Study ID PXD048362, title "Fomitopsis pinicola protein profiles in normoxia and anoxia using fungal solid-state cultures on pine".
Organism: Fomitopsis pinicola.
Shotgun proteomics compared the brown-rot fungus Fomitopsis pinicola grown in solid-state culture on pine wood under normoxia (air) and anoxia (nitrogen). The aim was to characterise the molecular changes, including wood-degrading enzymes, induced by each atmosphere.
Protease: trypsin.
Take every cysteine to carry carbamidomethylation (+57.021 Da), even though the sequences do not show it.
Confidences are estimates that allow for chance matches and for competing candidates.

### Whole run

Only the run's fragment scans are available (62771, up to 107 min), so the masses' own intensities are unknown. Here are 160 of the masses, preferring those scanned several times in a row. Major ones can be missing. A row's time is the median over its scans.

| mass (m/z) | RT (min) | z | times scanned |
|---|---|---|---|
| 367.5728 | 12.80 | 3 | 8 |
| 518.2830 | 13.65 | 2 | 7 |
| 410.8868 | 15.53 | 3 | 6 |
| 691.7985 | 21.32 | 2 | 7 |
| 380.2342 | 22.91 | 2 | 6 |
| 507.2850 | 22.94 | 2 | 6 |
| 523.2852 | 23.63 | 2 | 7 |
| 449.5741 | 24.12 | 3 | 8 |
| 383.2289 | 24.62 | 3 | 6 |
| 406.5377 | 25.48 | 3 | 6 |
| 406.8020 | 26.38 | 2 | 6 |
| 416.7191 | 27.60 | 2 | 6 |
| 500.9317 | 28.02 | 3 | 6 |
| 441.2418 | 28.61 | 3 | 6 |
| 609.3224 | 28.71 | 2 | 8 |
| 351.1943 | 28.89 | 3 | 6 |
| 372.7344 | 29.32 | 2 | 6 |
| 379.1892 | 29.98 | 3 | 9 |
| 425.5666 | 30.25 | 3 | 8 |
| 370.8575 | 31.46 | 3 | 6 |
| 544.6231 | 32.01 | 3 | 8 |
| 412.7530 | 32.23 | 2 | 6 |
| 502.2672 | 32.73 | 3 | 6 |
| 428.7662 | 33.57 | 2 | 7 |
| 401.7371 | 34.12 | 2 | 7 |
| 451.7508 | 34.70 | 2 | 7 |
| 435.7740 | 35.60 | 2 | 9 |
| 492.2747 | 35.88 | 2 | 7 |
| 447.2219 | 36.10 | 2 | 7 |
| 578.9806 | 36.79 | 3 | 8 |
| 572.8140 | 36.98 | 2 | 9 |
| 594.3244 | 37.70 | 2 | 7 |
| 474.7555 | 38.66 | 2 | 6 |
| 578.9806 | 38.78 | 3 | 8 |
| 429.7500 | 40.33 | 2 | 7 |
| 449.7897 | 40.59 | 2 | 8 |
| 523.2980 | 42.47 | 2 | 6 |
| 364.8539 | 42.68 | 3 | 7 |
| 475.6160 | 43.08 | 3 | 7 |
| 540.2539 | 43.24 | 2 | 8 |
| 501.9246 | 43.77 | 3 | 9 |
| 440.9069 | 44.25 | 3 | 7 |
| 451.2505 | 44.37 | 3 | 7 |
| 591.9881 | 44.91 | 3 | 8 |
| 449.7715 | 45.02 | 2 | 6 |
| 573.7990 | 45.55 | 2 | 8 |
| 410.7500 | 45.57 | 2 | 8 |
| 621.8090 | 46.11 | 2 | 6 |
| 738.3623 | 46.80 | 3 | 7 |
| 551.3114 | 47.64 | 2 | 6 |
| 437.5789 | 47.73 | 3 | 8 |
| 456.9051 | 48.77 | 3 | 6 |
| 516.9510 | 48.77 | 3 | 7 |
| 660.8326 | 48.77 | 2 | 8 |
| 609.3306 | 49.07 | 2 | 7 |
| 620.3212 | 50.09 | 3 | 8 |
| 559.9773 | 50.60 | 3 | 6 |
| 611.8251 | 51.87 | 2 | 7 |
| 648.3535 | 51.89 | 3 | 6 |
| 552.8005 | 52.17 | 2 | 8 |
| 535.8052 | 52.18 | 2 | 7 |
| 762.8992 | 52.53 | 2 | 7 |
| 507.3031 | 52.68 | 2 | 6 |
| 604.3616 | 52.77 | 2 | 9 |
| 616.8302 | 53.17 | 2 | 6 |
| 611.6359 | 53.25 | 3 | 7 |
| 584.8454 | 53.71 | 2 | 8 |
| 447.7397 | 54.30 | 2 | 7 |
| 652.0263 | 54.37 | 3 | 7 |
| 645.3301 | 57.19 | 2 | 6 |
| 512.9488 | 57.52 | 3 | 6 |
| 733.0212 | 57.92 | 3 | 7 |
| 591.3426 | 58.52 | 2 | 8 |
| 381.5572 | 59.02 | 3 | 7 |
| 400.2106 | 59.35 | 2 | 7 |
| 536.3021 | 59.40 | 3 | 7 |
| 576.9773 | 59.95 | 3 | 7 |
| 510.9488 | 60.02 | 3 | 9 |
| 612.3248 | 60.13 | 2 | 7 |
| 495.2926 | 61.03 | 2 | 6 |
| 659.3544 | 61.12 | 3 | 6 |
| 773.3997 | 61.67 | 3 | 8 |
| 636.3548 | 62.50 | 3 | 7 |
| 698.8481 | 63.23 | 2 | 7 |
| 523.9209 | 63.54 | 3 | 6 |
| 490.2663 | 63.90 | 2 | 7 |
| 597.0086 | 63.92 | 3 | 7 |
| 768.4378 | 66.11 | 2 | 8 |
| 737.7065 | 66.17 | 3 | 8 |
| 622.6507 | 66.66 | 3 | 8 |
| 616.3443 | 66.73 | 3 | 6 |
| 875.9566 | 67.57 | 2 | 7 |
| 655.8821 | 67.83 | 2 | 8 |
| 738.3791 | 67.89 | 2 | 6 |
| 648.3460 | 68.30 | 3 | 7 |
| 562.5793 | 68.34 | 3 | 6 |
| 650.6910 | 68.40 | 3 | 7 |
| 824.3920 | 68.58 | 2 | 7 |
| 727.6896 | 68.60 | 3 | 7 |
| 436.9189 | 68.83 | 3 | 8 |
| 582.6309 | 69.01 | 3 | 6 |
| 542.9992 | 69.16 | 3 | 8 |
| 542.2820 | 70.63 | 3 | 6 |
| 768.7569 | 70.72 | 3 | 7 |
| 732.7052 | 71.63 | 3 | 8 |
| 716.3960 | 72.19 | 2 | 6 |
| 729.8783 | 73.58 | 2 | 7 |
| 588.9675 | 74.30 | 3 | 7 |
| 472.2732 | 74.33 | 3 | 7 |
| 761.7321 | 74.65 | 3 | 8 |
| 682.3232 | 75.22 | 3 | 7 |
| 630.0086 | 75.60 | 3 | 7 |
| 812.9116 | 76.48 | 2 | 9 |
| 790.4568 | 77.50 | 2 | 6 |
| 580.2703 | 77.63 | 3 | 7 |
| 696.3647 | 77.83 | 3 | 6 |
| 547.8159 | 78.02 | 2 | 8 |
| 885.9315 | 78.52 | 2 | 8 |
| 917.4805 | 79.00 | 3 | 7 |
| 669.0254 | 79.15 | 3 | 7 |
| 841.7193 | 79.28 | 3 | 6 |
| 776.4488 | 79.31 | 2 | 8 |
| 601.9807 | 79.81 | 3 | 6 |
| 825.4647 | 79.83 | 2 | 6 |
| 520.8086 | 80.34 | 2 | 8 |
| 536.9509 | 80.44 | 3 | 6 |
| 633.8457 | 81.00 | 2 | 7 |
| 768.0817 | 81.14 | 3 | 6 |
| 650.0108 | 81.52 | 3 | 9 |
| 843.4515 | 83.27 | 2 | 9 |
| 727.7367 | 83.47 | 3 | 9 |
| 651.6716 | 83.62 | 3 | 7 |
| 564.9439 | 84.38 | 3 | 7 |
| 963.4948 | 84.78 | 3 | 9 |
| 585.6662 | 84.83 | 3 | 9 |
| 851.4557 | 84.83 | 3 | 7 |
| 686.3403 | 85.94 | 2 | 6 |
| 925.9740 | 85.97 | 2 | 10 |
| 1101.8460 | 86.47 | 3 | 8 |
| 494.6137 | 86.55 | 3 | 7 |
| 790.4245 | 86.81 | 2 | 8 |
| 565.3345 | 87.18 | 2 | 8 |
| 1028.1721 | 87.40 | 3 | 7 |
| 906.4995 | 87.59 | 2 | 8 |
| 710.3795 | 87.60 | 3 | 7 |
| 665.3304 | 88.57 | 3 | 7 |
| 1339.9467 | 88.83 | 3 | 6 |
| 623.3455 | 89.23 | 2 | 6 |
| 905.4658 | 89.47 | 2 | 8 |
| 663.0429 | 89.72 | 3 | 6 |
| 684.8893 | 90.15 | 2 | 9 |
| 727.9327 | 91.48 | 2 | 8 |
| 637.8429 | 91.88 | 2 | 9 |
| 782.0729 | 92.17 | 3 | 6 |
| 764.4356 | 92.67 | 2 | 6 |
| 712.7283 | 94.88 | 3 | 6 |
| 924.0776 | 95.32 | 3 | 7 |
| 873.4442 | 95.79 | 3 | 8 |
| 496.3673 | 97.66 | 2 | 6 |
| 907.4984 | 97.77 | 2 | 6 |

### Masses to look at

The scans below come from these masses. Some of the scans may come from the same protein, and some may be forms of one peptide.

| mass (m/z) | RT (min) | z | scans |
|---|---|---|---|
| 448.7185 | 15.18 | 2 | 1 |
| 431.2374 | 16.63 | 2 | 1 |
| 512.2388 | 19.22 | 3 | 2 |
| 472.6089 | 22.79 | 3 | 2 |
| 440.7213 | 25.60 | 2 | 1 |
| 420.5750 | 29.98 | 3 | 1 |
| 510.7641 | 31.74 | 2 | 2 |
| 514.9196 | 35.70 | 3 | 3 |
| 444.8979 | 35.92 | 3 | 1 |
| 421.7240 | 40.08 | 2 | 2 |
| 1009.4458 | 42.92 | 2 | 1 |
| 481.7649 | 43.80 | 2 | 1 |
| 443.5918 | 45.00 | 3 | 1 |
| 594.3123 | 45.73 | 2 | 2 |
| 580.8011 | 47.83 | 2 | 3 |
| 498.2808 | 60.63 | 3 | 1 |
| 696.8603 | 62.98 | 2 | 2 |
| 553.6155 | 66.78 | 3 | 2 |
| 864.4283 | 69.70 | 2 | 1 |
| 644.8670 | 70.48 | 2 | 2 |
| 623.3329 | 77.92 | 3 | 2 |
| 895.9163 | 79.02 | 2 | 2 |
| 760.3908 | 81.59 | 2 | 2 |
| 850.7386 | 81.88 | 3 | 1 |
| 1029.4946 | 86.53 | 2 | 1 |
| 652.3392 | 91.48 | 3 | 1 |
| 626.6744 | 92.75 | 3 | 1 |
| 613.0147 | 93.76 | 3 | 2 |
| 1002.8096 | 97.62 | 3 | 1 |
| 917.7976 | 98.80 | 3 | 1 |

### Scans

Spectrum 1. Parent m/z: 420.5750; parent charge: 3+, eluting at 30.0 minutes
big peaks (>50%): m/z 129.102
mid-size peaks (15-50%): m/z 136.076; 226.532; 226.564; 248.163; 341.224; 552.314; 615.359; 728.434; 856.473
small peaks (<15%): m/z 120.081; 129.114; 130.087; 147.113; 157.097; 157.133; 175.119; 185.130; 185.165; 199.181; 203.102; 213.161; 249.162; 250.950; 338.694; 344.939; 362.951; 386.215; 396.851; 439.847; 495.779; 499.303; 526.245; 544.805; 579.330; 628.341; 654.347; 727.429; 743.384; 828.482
Fragment assignments:
* 120.08 = immonium F
* 129.10 = a_2
* 129.11 = immonium R
* 130.09 = y_1-NH3
* 147.11 = y_1
* 157.10 = b_2
* 157.13 = internal LA-CO
* 185.13 = internal LA
* 185.17 = internal VL-CO
* 213.16 = internal VL
* 248.16 = y_2
* 249.16 = b_5^2+
* 341.22 = b_4
* 495.78 = y_9^2+
* 552.31 = y_10^2+
Best hit: GVLARPFAAETK [99%]

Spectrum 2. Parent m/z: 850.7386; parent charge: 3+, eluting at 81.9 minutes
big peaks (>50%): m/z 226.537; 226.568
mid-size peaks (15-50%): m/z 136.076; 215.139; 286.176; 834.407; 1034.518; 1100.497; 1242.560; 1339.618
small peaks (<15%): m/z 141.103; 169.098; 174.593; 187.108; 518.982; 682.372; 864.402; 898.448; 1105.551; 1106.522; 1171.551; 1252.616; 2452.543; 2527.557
Fragment assignments:
* 136.08 = immonium Y
* 682.37 = y_5
* 864.40 = b_7
* 898.45 = y_7
* 1100.50 = y_9
* 1171.55 = y_10
* 1242.56 = y_11
* 1339.62 = y_12
Best hit: CGFKEIEIAYPAASDTDFNFVR [90%]

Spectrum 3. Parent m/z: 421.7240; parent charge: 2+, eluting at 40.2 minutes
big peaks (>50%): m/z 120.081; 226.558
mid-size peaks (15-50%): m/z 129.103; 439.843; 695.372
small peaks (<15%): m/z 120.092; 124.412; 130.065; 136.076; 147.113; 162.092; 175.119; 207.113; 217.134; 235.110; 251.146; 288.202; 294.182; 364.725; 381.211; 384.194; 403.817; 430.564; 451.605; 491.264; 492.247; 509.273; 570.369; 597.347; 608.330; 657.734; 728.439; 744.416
Fragment assignments:
* 120.08 = immonium F
* 129.10 = y_1-H2O
* 147.11 = y_1
* 207.11 = a_2
* 235.11 = b_2
* 294.18 = y_2
* 381.21 = y_3
* 491.26 = y_4-H2O
* 492.25 = y_4-NH3
* 509.27 = y_4
* 608.33 = y_5
* 695.37 = y_6
Best hit: FSVQSFK [95%]

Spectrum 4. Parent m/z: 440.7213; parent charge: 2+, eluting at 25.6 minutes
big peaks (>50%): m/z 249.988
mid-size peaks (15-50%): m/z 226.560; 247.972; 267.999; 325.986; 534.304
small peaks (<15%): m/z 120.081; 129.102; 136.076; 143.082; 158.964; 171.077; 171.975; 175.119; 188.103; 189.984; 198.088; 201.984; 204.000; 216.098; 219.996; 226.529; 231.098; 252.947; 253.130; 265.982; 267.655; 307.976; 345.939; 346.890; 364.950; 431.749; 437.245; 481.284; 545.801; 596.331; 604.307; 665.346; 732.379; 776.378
Fragment assignments:
* 136.08 = immonium Y
* 175.12 = y_1
* 188.10 = a_2
* 198.09 = b_2-H2O
* 216.10 = b_2
* 267.66 = y_4^2+
* 437.25 = y_3
* 534.30 = y_4
* 665.35 = y_5
Best hit: NTMPYVR [95%]

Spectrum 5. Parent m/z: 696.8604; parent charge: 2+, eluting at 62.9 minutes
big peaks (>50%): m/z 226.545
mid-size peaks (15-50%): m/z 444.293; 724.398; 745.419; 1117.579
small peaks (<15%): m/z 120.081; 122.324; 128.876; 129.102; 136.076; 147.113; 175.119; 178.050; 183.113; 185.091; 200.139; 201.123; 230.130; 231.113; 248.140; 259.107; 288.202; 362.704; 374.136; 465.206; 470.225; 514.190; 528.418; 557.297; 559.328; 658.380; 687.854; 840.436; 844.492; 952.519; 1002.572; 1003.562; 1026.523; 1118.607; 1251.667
Fragment assignments:
* 120.08 = immonium F
* 175.12 = y_1
* 248.14 = a_2
* 259.11 = b_2-NH3
* 288.20 = y_2
* 374.14 = b_3-NH3
* 444.29 = y_4
* 559.33 = y_5
* 658.38 = y_6
* 687.85 = prec-H2O^2+
* 745.42 = y_7
* 844.49 = y_8
* 1002.57 = y_10
* 1117.58 = y_11
Best hit: QFDGTVSVDGVLR [99%]

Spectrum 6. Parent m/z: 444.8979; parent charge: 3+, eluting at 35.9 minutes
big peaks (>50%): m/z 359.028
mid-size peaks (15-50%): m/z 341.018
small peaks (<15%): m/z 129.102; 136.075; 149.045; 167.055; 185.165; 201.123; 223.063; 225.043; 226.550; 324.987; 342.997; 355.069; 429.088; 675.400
Fragment assignments:
* 129.10 = y_1-H2O
* 136.08 = immonium Y
Best hit: VDYLHSELTQK [60%]

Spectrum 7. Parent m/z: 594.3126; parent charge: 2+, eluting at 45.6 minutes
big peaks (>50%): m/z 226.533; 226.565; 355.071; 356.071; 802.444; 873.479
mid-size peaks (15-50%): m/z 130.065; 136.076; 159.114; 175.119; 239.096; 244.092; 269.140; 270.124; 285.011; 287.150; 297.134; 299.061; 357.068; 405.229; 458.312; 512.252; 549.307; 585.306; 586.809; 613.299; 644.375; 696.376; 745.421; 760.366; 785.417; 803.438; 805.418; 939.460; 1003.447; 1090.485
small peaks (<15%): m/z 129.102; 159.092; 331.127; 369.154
Fragment assignments:
* 159.09 = immonium W
* 175.12 = y_1
* 287.15 = a_2
* 297.13 = b_2-H2O
* 369.15 = b_3-NH3
* 458.31 = y_4
* 585.31 = prec-H2O^2+
* 644.38 = y_6
* 745.42 = y_7
* 785.42 = y_8-NH3
* 802.44 = y_8
* 873.48 = y_9
Best hit: QWAGTADIVAR [99%]
Looks chimeric with: VSDQFTAM(+15.99)FK [z=2] - y_4 512.25, y_5 613.30, y_6 760.37, y_9 1090.49

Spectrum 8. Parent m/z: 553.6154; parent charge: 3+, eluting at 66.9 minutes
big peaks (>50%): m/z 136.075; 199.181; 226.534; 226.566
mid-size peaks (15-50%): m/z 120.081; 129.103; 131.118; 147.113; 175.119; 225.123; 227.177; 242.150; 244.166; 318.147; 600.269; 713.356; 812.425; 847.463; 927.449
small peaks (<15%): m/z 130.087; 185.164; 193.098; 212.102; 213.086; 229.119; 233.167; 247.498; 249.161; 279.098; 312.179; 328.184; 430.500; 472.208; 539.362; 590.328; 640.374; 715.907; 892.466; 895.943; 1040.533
Fragment assignments:
* 136.08 = immonium Y
* 175.12 = y_1
* 225.12 = b_2-NH3
* 242.15 = b_2
* 312.18 = y_2
* 472.21 = y_3
* 600.27 = y_4
* 713.36 = y_5
* 812.43 = y_6
* 927.45 = y_7
* 1040.53 = y_8
Best hit: LQVDYIDVLQCHR [95%]

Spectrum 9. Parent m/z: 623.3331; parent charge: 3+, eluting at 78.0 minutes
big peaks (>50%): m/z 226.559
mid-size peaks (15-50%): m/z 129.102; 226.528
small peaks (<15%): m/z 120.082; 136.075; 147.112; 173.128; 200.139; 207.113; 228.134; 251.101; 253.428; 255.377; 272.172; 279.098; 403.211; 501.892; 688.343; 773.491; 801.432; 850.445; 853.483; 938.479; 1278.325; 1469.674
Fragment assignments:
* 136.08 = immonium Y
* 200.14 = a_3
* 228.13 = b_3
* 272.17 = y_2
* 403.21 = y_3
* 688.34 = y_6
* 801.43 = y_7
* 938.48 = y_8
Best hit: GGIAYLVQQHLGLDMPR [90%]

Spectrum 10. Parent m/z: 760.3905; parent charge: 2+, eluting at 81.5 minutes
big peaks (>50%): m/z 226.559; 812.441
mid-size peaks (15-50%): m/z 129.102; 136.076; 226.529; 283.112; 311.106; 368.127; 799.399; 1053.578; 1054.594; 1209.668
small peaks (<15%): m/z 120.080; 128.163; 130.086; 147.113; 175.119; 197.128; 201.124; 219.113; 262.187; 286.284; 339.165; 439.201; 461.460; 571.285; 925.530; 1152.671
Fragment assignments:
* 136.08 = immonium Y
* 175.12 = y_1
* 283.11 = a_2
* 311.11 = b_2
* 368.13 = b_3
* 812.44 = y_7
* 925.53 = y_8
* 1053.58 = y_10
* 1152.67 = y_11
* 1209.67 = y_12
Best hit: M(+15.99)YGVGAIPWSPLGR [90%]

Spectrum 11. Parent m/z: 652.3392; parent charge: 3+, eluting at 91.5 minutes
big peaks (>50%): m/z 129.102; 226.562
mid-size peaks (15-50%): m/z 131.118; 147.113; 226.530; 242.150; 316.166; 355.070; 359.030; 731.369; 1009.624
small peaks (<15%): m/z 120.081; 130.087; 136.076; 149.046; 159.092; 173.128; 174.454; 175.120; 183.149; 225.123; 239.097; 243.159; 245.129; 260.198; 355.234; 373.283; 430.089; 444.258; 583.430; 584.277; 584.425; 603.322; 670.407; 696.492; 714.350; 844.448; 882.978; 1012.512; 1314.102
Fragment assignments:
* 120.08 = immonium F
* 136.08 = immonium Y
* 175.12 = y_1
* 714.35 = y_6-NH3
* 731.37 = y_6
* 844.45 = y_7
* 1012.51 = b_8
Best hit: KMQISFYNVIQEIADR [75%]

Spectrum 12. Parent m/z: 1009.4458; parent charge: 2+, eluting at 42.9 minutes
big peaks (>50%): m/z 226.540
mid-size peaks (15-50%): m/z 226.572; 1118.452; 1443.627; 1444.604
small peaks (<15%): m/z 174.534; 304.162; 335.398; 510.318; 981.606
Fragment assignments:
* 304.16 = y_2
* 1118.45 = y_10
* 1443.63 = y_13
Best hit: ISAESSPDLPTDDEAADER [60%]

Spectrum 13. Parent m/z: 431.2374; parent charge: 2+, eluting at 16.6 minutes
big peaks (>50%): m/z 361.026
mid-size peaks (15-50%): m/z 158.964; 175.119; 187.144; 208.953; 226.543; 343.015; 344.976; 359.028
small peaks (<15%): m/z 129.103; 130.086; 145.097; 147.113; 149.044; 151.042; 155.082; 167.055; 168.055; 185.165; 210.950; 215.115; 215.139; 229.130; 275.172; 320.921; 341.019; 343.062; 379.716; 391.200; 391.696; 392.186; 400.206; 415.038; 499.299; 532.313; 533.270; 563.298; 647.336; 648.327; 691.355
Fragment assignments:
* 129.10 = y_1-H2O
* 130.09 = y_1-NH3
* 147.11 = y_1
* 187.14 = a_2
* 215.14 = b_2
* 275.17 = y_3
* 532.31 = y_6
* 647.34 = y_7
Best hit: TIDSVAGAK [90%]

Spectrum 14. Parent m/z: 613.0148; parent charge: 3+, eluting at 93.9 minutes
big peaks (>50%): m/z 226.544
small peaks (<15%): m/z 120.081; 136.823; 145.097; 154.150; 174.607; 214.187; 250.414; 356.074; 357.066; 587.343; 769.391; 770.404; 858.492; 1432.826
Fragment assignments:
* 587.34 = y_5
* 769.39 = b_8
* 858.49 = y_8
Best hit: VIRGDGNGPLSALLDALR [60%]

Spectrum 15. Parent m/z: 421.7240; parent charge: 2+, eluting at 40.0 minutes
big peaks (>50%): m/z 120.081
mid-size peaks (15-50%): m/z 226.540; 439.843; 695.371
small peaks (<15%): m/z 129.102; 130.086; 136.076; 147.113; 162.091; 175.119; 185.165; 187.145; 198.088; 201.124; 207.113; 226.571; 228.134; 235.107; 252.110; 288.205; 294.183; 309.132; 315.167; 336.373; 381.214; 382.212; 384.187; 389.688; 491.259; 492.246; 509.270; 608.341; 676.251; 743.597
Same precursor as scan 3 and at about the same time. Shared peaks include that scan's b_2, y_1, y_2, y_3, y_4, y_5 and y_6.
Fragment assignments:
* 120.08 = immonium F
* 129.10 = y_1-H2O
* 130.09 = y_1-NH3
* 147.11 = y_1
* 207.11 = a_2
* 228.13 = internal VQ
* 235.11 = b_2
* 294.18 = y_2
* 315.17 = internal SVQ
* 381.21 = y_3
* 491.26 = y_4-H2O
* 492.25 = y_4-NH3
* 509.27 = y_4
* 608.34 = y_5
* 695.37 = y_6
Best hit: FSVQSFK [95%]

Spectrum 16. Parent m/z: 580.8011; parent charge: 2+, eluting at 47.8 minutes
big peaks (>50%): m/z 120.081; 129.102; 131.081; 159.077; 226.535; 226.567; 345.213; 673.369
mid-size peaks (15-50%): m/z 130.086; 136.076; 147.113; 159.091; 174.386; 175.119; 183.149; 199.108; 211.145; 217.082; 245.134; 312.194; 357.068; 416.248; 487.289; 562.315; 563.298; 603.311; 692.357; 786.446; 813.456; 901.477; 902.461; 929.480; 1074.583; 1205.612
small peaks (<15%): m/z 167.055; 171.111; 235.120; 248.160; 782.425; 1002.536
Fragment assignments:
* 129.10 = y_1-H2O
* 130.09 = y_1-NH3
* 131.08 = a_2
* 147.11 = y_1
* 159.08 = b_2
* 159.09 = immonium W
* 248.16 = y_2
* 345.21 = y_3
* 416.25 = y_4
* 487.29 = y_5
* 673.37 = y_6
* 786.45 = y_7
* 901.48 = y_8
* 1002.54 = y_9
Best hit: SATDLWAAPTK [99%]

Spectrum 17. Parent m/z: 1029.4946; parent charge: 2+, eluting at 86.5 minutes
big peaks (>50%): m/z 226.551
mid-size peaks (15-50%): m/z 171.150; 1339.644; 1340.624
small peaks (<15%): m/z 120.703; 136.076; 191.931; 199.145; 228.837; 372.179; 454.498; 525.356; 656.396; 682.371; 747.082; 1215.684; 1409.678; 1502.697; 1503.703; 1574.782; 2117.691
Relative to scan 2, this peptide measures about 492.22 Da lighter. Shared peaks include scan 2's y_5 and y_12. Moved by the same mass: scan 2's b_7 to 372.18 (b_3 here).
Fragment assignments:
* 136.08 = immonium Y
* 372.18 = b_3
* 682.37 = y_5
* 1339.64 = y_12
* 1502.70 = y_13
* 1503.70 = y_13 13C
Best hit: EIEIAYPAASDTDFNFVR [60%]

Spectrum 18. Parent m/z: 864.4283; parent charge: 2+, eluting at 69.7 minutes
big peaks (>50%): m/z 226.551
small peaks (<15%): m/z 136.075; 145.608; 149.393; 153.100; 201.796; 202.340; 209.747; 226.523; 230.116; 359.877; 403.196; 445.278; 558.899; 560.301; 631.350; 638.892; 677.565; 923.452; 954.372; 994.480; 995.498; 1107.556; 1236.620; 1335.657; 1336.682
Fragment assignments:
* 136.08 = immonium Y
* 230.12 = b_3
* 445.28 = y_5
* 560.30 = y_6
* 631.35 = y_7
* 923.45 = y_9
* 994.48 = y_10
* 1107.56 = y_11
* 1236.62 = y_12
* 1335.66 = y_13
Best hit: AASYVELAYEADGGAIK [99%]

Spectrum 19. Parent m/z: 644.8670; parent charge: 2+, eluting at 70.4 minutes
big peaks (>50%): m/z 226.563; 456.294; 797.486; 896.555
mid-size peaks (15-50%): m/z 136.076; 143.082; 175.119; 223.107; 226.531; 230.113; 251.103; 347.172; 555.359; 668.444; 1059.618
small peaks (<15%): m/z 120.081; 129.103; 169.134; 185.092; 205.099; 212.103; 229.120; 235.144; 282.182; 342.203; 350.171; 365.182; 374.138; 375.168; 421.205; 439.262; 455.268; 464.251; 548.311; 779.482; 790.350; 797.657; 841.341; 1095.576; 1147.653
Fragment assignments:
* 136.08 = immonium Y
* 143.08 = b_2
* 175.12 = y_1
* 212.10 = b_3-H2O
* 223.11 = internal SY-CO
* 229.12 = internal VE
* 230.11 = b_3
* 251.10 = internal SY
* 282.18 = internal PLA
* 342.20 = internal VEL
* 350.17 = internal SYV
* 375.17 = b_4-H2O
* 421.21 = internal ASYV
* 439.26 = y_4-NH3
* 456.29 = y_4
* 555.36 = y_5
* 668.44 = y_6
* 779.48 = y_7-H2O
* 797.49 = y_7
* 896.56 = y_8
* 1059.62 = y_9
Best hit: AASYVELVPLAR [99%]

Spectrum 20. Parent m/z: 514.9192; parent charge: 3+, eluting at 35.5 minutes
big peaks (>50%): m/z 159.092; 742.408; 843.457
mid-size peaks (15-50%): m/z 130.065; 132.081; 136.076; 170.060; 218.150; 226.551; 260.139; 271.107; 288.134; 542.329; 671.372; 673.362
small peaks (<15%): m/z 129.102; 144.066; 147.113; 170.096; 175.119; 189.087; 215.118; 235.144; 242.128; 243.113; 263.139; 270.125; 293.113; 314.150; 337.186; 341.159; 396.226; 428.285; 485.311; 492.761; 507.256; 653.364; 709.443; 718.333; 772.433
Fragment assignments:
* 136.08 = immonium Y
* 175.12 = y_1
* 189.09 = a_2
* 215.12 = y_2-NH3
* 337.19 = y_6^2+
* 673.36 = y_6
* 772.43 = y_7
Best hit: DTYVYEVPDKTGR [90%]
Looks chimeric with: WTAEGGPLAK [z=2] - y_1 147.11, y_2 218.15, b_2 288.13, y_4 428.29, y_5 485.31, y_6 542.33, y_7 671.37, y_8 742.41, y_9 843.46

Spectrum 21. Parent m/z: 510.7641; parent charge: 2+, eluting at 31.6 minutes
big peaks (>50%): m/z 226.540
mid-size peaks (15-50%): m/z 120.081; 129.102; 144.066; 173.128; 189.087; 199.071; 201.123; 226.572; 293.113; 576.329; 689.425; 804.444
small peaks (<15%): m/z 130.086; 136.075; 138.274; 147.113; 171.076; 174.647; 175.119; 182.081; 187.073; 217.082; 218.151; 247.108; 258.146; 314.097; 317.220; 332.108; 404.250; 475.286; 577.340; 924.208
Fragment assignments:
* 129.10 = y_1-H2O
* 130.09 = y_1-NH3
* 147.11 = y_1
* 189.09 = a_2
* 199.07 = b_2-H2O
* 217.08 = b_2
* 258.15 = internal SGL
* 314.10 = b_3-H2O
* 317.22 = y_3
* 332.11 = b_3
* 404.25 = y_4
* 475.29 = y_5
* 576.33 = y_6
* 689.43 = y_7
* 804.44 = y_8
Best hit: DTDITASGLK [99%]

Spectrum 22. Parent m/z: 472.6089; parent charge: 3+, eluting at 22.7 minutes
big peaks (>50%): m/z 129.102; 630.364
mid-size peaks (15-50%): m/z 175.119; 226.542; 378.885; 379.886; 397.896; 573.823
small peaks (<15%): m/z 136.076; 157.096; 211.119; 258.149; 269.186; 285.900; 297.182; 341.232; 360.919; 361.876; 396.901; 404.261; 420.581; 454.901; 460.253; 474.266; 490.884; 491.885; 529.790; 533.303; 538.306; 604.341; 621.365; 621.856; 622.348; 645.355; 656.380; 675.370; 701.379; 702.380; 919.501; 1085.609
Against scan 1, the neutral mass is about 156.10 Da heavier. The peaks in common include that scan's b_2. Moved by the same mass, divided by the ion's charge: that scan's y_2 to 404.26 (y_3 here), y_9^2+ to 573.82 (y_10^2+ here), y_10^2+ to 630.36 (y_11^2+ here).
Fragment assignments:
* 129.10 = a_2
* 157.10 = b_2
* 175.12 = y_1
* 258.15 = y_4-H2O^2+
* 341.23 = internal LAR
* 404.26 = y_3
* 420.58 = y_11^3+
* 460.25 = y_8^2+
* 529.79 = y_9-NH3^2+
* 533.30 = y_4
* 538.31 = y_9^2+
* 573.82 = y_10^2+
* 604.34 = y_5
* 621.86 = y_11-NH3^2+
* 630.36 = y_11^2+
* 919.50 = y_8
Best hit: GVLARPFAAETKR [99%]

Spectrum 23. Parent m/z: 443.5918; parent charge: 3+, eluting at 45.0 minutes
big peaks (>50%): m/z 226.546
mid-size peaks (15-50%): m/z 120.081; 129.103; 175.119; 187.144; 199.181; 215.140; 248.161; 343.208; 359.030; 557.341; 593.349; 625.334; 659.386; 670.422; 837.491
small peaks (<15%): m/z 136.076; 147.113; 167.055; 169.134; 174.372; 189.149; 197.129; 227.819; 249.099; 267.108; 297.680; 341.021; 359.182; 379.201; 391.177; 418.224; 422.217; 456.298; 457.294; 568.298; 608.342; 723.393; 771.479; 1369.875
Fragment assignments:
* 129.10 = y_1-H2O
* 147.11 = y_1
* 175.12 = b_3-H2O^2+
* 248.16 = y_2
* 379.20 = y_3
* 608.34 = y_10^2+
* 625.33 = b_5
* 837.49 = b_7
Best hit: LPREELVIMTK [99%]

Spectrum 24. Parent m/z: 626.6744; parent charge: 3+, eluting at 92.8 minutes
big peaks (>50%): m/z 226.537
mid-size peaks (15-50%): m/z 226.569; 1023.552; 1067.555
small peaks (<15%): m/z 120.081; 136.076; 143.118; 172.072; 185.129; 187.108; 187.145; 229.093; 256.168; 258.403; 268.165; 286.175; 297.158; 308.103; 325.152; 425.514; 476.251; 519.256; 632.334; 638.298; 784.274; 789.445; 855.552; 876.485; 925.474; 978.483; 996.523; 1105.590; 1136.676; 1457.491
Fragment assignments:
* 172.07 = b_2
* 187.11 = y_2-NH3
* 229.09 = b_3
* 325.15 = b_4-NH3
* 925.47 = y_8
* 996.52 = y_9
* 1067.56 = y_10
Best hit: GNGLLTAAIAALNEHIDGK [90%]

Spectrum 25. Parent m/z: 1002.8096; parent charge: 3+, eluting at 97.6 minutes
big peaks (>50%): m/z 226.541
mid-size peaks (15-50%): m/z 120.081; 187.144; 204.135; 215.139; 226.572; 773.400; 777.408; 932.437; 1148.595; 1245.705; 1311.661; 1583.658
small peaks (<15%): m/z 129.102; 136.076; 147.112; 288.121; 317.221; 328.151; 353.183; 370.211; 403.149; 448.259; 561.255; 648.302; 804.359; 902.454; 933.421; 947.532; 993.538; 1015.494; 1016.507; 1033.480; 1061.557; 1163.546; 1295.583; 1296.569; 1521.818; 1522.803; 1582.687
Fragment assignments:
* 120.08 = immonium F
* 129.10 = y_1-H2O
* 136.08 = immonium Y
* 147.11 = y_1
* 204.14 = y_2
* 288.12 = internal DTA
* 317.22 = y_3
* 403.15 = internal DTAD
* 448.26 = y_4
* 777.41 = y_7
* 804.36 = b_7
* 932.44 = b_8
* 947.53 = y_9
* 1033.48 = b_9
* 1061.56 = y_10
* 1148.60 = y_11
* 1295.58 = b_11
* 1311.66 = y_12
* 1582.69 = b_14
Best hit: FAYDHGIQTFDTADIYSNGLSEIMLGK [99%]

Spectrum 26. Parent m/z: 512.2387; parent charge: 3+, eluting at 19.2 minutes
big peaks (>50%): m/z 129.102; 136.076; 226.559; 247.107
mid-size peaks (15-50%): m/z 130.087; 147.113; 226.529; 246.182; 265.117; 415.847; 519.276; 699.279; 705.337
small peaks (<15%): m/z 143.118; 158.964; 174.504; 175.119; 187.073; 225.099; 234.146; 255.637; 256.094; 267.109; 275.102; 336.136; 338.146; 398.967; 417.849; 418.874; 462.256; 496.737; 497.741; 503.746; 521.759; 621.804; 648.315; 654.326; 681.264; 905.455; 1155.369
Fragment assignments:
* 129.10 = y_1-H2O
* 130.09 = y_1-NH3
* 136.08 = immonium Y
* 147.11 = y_1
* 246.18 = y_2
* 265.12 = a_2
* 275.10 = b_2-H2O
* 338.15 = internal AEH
* 462.26 = y_4
* 519.28 = y_5
* 521.76 = y_10^2+
* 621.80 = y_12^2+
* 648.32 = y_6
* 699.28 = b_6-H2O
* 705.34 = y_7
* 905.46 = y_9
Best hit: EYAEHSIGEGSEVK [99%]

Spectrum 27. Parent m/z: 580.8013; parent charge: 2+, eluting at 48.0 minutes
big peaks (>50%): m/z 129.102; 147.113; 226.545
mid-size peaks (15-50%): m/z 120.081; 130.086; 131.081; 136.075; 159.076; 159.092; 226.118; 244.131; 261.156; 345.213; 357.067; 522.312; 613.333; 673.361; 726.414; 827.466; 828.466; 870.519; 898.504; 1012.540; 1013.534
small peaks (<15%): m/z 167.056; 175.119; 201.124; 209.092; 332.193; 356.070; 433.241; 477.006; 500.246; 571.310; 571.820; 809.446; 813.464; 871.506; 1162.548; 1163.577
Same precursor as scan 16 and at about the same time. Shared peaks include that scan's b_2, y_1, y_3 and y_6.
Fragment assignments:
* 129.10 = y_1-H2O
* 130.09 = y_1-NH3
* 131.08 = a_2
* 147.11 = y_1
* 159.08 = b_2
* 159.09 = immonium W
* 345.21 = y_3
* 673.36 = y_6
Best hit: SATDLWAAPTK [90%]

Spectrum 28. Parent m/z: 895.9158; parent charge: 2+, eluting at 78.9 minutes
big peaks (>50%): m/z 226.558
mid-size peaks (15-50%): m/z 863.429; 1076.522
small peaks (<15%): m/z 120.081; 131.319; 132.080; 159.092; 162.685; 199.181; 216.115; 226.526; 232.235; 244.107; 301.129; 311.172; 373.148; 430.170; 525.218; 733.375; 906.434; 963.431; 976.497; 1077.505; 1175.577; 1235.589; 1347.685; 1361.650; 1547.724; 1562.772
Fragment assignments:
* 159.09 = immonium W
* 216.12 = a_2
* 244.11 = b_2
* 301.13 = b_3
* 373.15 = internal WGE
* 430.17 = b_4
* 733.38 = y_6
* 963.43 = y_8
* 1076.52 = y_9
* 1175.58 = y_10
* 1361.65 = y_11
* 1547.72 = y_13
Best hit: GWGEWVIDDQEEVTK [99%]

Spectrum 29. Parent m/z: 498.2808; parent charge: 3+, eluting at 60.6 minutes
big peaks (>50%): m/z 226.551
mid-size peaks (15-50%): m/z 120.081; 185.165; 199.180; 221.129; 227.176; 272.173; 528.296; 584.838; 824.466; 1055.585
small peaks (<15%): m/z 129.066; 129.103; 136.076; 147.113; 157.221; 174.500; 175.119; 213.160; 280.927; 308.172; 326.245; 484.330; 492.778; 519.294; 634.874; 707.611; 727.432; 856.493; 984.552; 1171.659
Fragment assignments: none made
Best hit: unassigned

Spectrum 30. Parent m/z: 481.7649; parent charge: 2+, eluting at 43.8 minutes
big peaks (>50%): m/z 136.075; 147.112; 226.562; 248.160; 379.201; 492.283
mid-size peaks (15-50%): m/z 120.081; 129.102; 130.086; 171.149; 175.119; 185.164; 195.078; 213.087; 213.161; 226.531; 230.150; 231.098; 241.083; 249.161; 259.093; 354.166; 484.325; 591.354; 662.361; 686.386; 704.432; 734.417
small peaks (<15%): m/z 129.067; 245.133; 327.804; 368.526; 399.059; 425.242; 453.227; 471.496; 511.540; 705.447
Relative to scan 23, this peptide measures about 366.24 Da lighter. Recurring here: that scan's y_1, y_2 and y_3. Moved by the same mass: that scan's b_5 to 259.09 (b_2 here).
Fragment assignments:
* 129.10 = y_1-H2O
* 130.09 = y_1-NH3
* 147.11 = y_1
* 185.16 = internal LV-CO
* 213.16 = internal LV
* 230.15 = y_2-H2O
* 231.10 = a_2
* 241.08 = b_2-H2O
* 245.13 = internal IM
* 248.16 = y_2
* 259.09 = b_2
* 354.17 = b_3-H2O
* 379.20 = y_3
* 453.23 = b_4-H2O
* 492.28 = y_4
* 591.35 = y_5
* 704.43 = y_6
Best hit: EELVIMTK [99%]

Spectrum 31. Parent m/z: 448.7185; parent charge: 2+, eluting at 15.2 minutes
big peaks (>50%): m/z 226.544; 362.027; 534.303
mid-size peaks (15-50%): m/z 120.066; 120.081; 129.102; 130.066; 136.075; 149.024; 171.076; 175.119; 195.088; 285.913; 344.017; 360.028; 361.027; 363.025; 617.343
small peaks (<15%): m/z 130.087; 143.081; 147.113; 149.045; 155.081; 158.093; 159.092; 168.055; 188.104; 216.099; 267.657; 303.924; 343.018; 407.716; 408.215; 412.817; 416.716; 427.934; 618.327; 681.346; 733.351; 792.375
Relative to scan 4, the neutral mass is about 15.99 Da heavier. Shared peaks include that scan's b_2, y_1, y_4 and y_4^2+. Shifted by that mass: scan 4's y_5 to 681.35.
Fragment assignments:
* 136.08 = immonium Y
* 158.09 = y_1-NH3
* 175.12 = y_1
* 188.10 = a_2
* 216.10 = b_2
* 267.66 = y_4^2+
* 534.30 = y_4
* 617.34 = y_5-CH4SO
* 681.35 = y_5
Best hit: NTM(+15.99)PYVR [85%]

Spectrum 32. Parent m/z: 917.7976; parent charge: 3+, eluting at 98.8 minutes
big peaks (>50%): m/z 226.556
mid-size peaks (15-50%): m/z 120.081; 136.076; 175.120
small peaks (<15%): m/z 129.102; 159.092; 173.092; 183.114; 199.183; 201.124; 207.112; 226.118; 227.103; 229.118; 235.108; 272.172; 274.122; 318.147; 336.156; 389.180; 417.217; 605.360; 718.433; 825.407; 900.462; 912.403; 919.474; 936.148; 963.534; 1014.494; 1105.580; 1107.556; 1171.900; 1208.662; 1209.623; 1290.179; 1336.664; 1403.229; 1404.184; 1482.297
Fragment assignments:
* 120.08 = immonium F
* 175.12 = y_1
* 201.12 = a_2
* 229.12 = b_2
* 272.17 = y_2
* 605.36 = y_5
* 718.43 = y_6
* 825.41 = y_14^2+
* 1107.56 = y_9
* 1336.66 = y_11
Best hit: LDFSDIQAVIDVVTQCNDLPVHPR [90%]

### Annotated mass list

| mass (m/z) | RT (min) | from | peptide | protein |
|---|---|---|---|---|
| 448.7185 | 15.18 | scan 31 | NTM(+15.99)PYVR | NADP-dependent oxidoreductase domain-containing protein (S8EXJ8) |
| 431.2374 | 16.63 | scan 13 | TIDSVAGAK | 2-isopropylmalate synthase (S8F006) |
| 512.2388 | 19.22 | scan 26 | EYAEHSIGEGSEVK | 2-isopropylmalate synthase (S8F006) |
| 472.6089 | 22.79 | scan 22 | GVLARPFAAETKR | NADP-dependent oxidoreductase domain-containing protein (S8EXJ8) |
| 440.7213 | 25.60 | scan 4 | NTMPYVR | NADP-dependent oxidoreductase domain-containing protein (S8EXJ8) |
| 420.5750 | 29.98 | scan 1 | GVLARPFAAETK | NADP-dependent oxidoreductase domain-containing protein (S8EXJ8) |
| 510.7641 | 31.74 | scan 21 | DTDITASGLK | 2-isopropylmalate synthase (S8F006) |
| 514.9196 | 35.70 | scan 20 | DTYVYEVPDKTGR | 2-isopropylmalate synthase (S8F006) |
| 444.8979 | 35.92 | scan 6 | VDYLHSELTQK (uncertain) | 2-isopropylmalate synthase (S8F006), if the peptide is right |
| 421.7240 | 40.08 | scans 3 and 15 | FSVQSFK | 2-isopropylmalate synthase (S8F006) |
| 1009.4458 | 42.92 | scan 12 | ISAESSPDLPTDDEAADER (uncertain) | 2-isopropylmalate synthase (S8F006), if the peptide is right |
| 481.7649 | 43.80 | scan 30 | EELVIMTK | NADP-dependent oxidoreductase domain-containing protein (S8EXJ8) |
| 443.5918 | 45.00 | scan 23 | LPREELVIMTK | NADP-dependent oxidoreductase domain-containing protein (S8EXJ8) |
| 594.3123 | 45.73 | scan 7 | QWAGTADIVAR | NADP-dependent oxidoreductase domain-containing protein (S8EXJ8) |
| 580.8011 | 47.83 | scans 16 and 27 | SATDLWAAPTK | NADP-dependent oxidoreductase domain-containing protein (S8EXJ8) |
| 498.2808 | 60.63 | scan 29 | unknown | - |
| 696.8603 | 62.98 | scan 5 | QFDGTVSVDGVLR | 2-isopropylmalate synthase (S8F006) |
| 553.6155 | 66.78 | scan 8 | LQVDYIDVLQCHR | NADP-dependent oxidoreductase domain-containing protein (S8EXJ8) |
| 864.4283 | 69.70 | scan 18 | AASYVELAYEADGGAIK | 2-isopropylmalate synthase (S8F006) |
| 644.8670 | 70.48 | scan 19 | AASYVELVPLAR | 2-isopropylmalate synthase (S8F006) |
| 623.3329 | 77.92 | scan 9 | GGIAYLVQQHLGLDMPR | 2-isopropylmalate synthase (S8F006) |
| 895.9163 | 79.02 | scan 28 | GWGEWVIDDQEEVTK | NADP-dependent oxidoreductase domain-containing protein (S8EXJ8) |
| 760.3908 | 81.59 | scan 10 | M(+15.99)YGVGAIPWSPLGR | NADP-dependent oxidoreductase domain-containing protein (S8EXJ8) |
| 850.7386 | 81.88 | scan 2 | CGFKEIEIAYPAASDTDFNFVR | 2-isopropylmalate synthase (S8F006) |
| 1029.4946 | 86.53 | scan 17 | EIEIAYPAASDTDFNFVR (uncertain) | 2-isopropylmalate synthase (S8F006), if the peptide is right |
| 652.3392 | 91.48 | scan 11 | KMQISFYNVIQEIADR (uncertain) | 2-isopropylmalate synthase (S8F006), if the peptide is right |
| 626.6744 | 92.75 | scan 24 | GNGLLTAAIAALNEHIDGK | 2-isopropylmalate synthase (S8F006) |
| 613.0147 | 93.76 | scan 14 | VIRGDGNGPLSALLDALR (uncertain) | 2-isopropylmalate synthase (S8F006), if the peptide is right |
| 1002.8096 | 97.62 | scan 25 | FAYDHGIQTFDTADIYSNGLSEIMLGK | NADP-dependent oxidoreductase domain-containing protein (S8EXJ8) |
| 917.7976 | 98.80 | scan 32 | LDFSDIQAVIDVVTQCNDLPVHPR | 2-isopropylmalate synthase (S8F006) |

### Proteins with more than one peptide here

- Scans 1, 4, 7, 8, 10, 16, 22, 23, 25, 27, 28, 30 and 31: 11 peptides of NADP-dependent oxidoreductase domain-containing protein (FOMPIDRAFT_1026254, S8EXJ8, Fomitopsis schrenkii). These scans cover residues 6-12, 34-48, 52-78, 85-95, 143-155 and 230-278 of its 349 residues.
- Scans 2, 3, 5, 9, 13, 15, 18, 19, 20, 21, 24, 26 and 32: 12 peptides of 2-isopropylmalate synthase (FOMPIDRAFT_1025911, S8F006, Fomitopsis schrenkii). These scans cover residues 66-87, 115-123, 307-330, 402-418, 490-502, 545-556, 662-681, 710-728, 733-763 and 772-781 of its 801 residues. Scans 6, 11, 12, 14 and 17 may belong here too.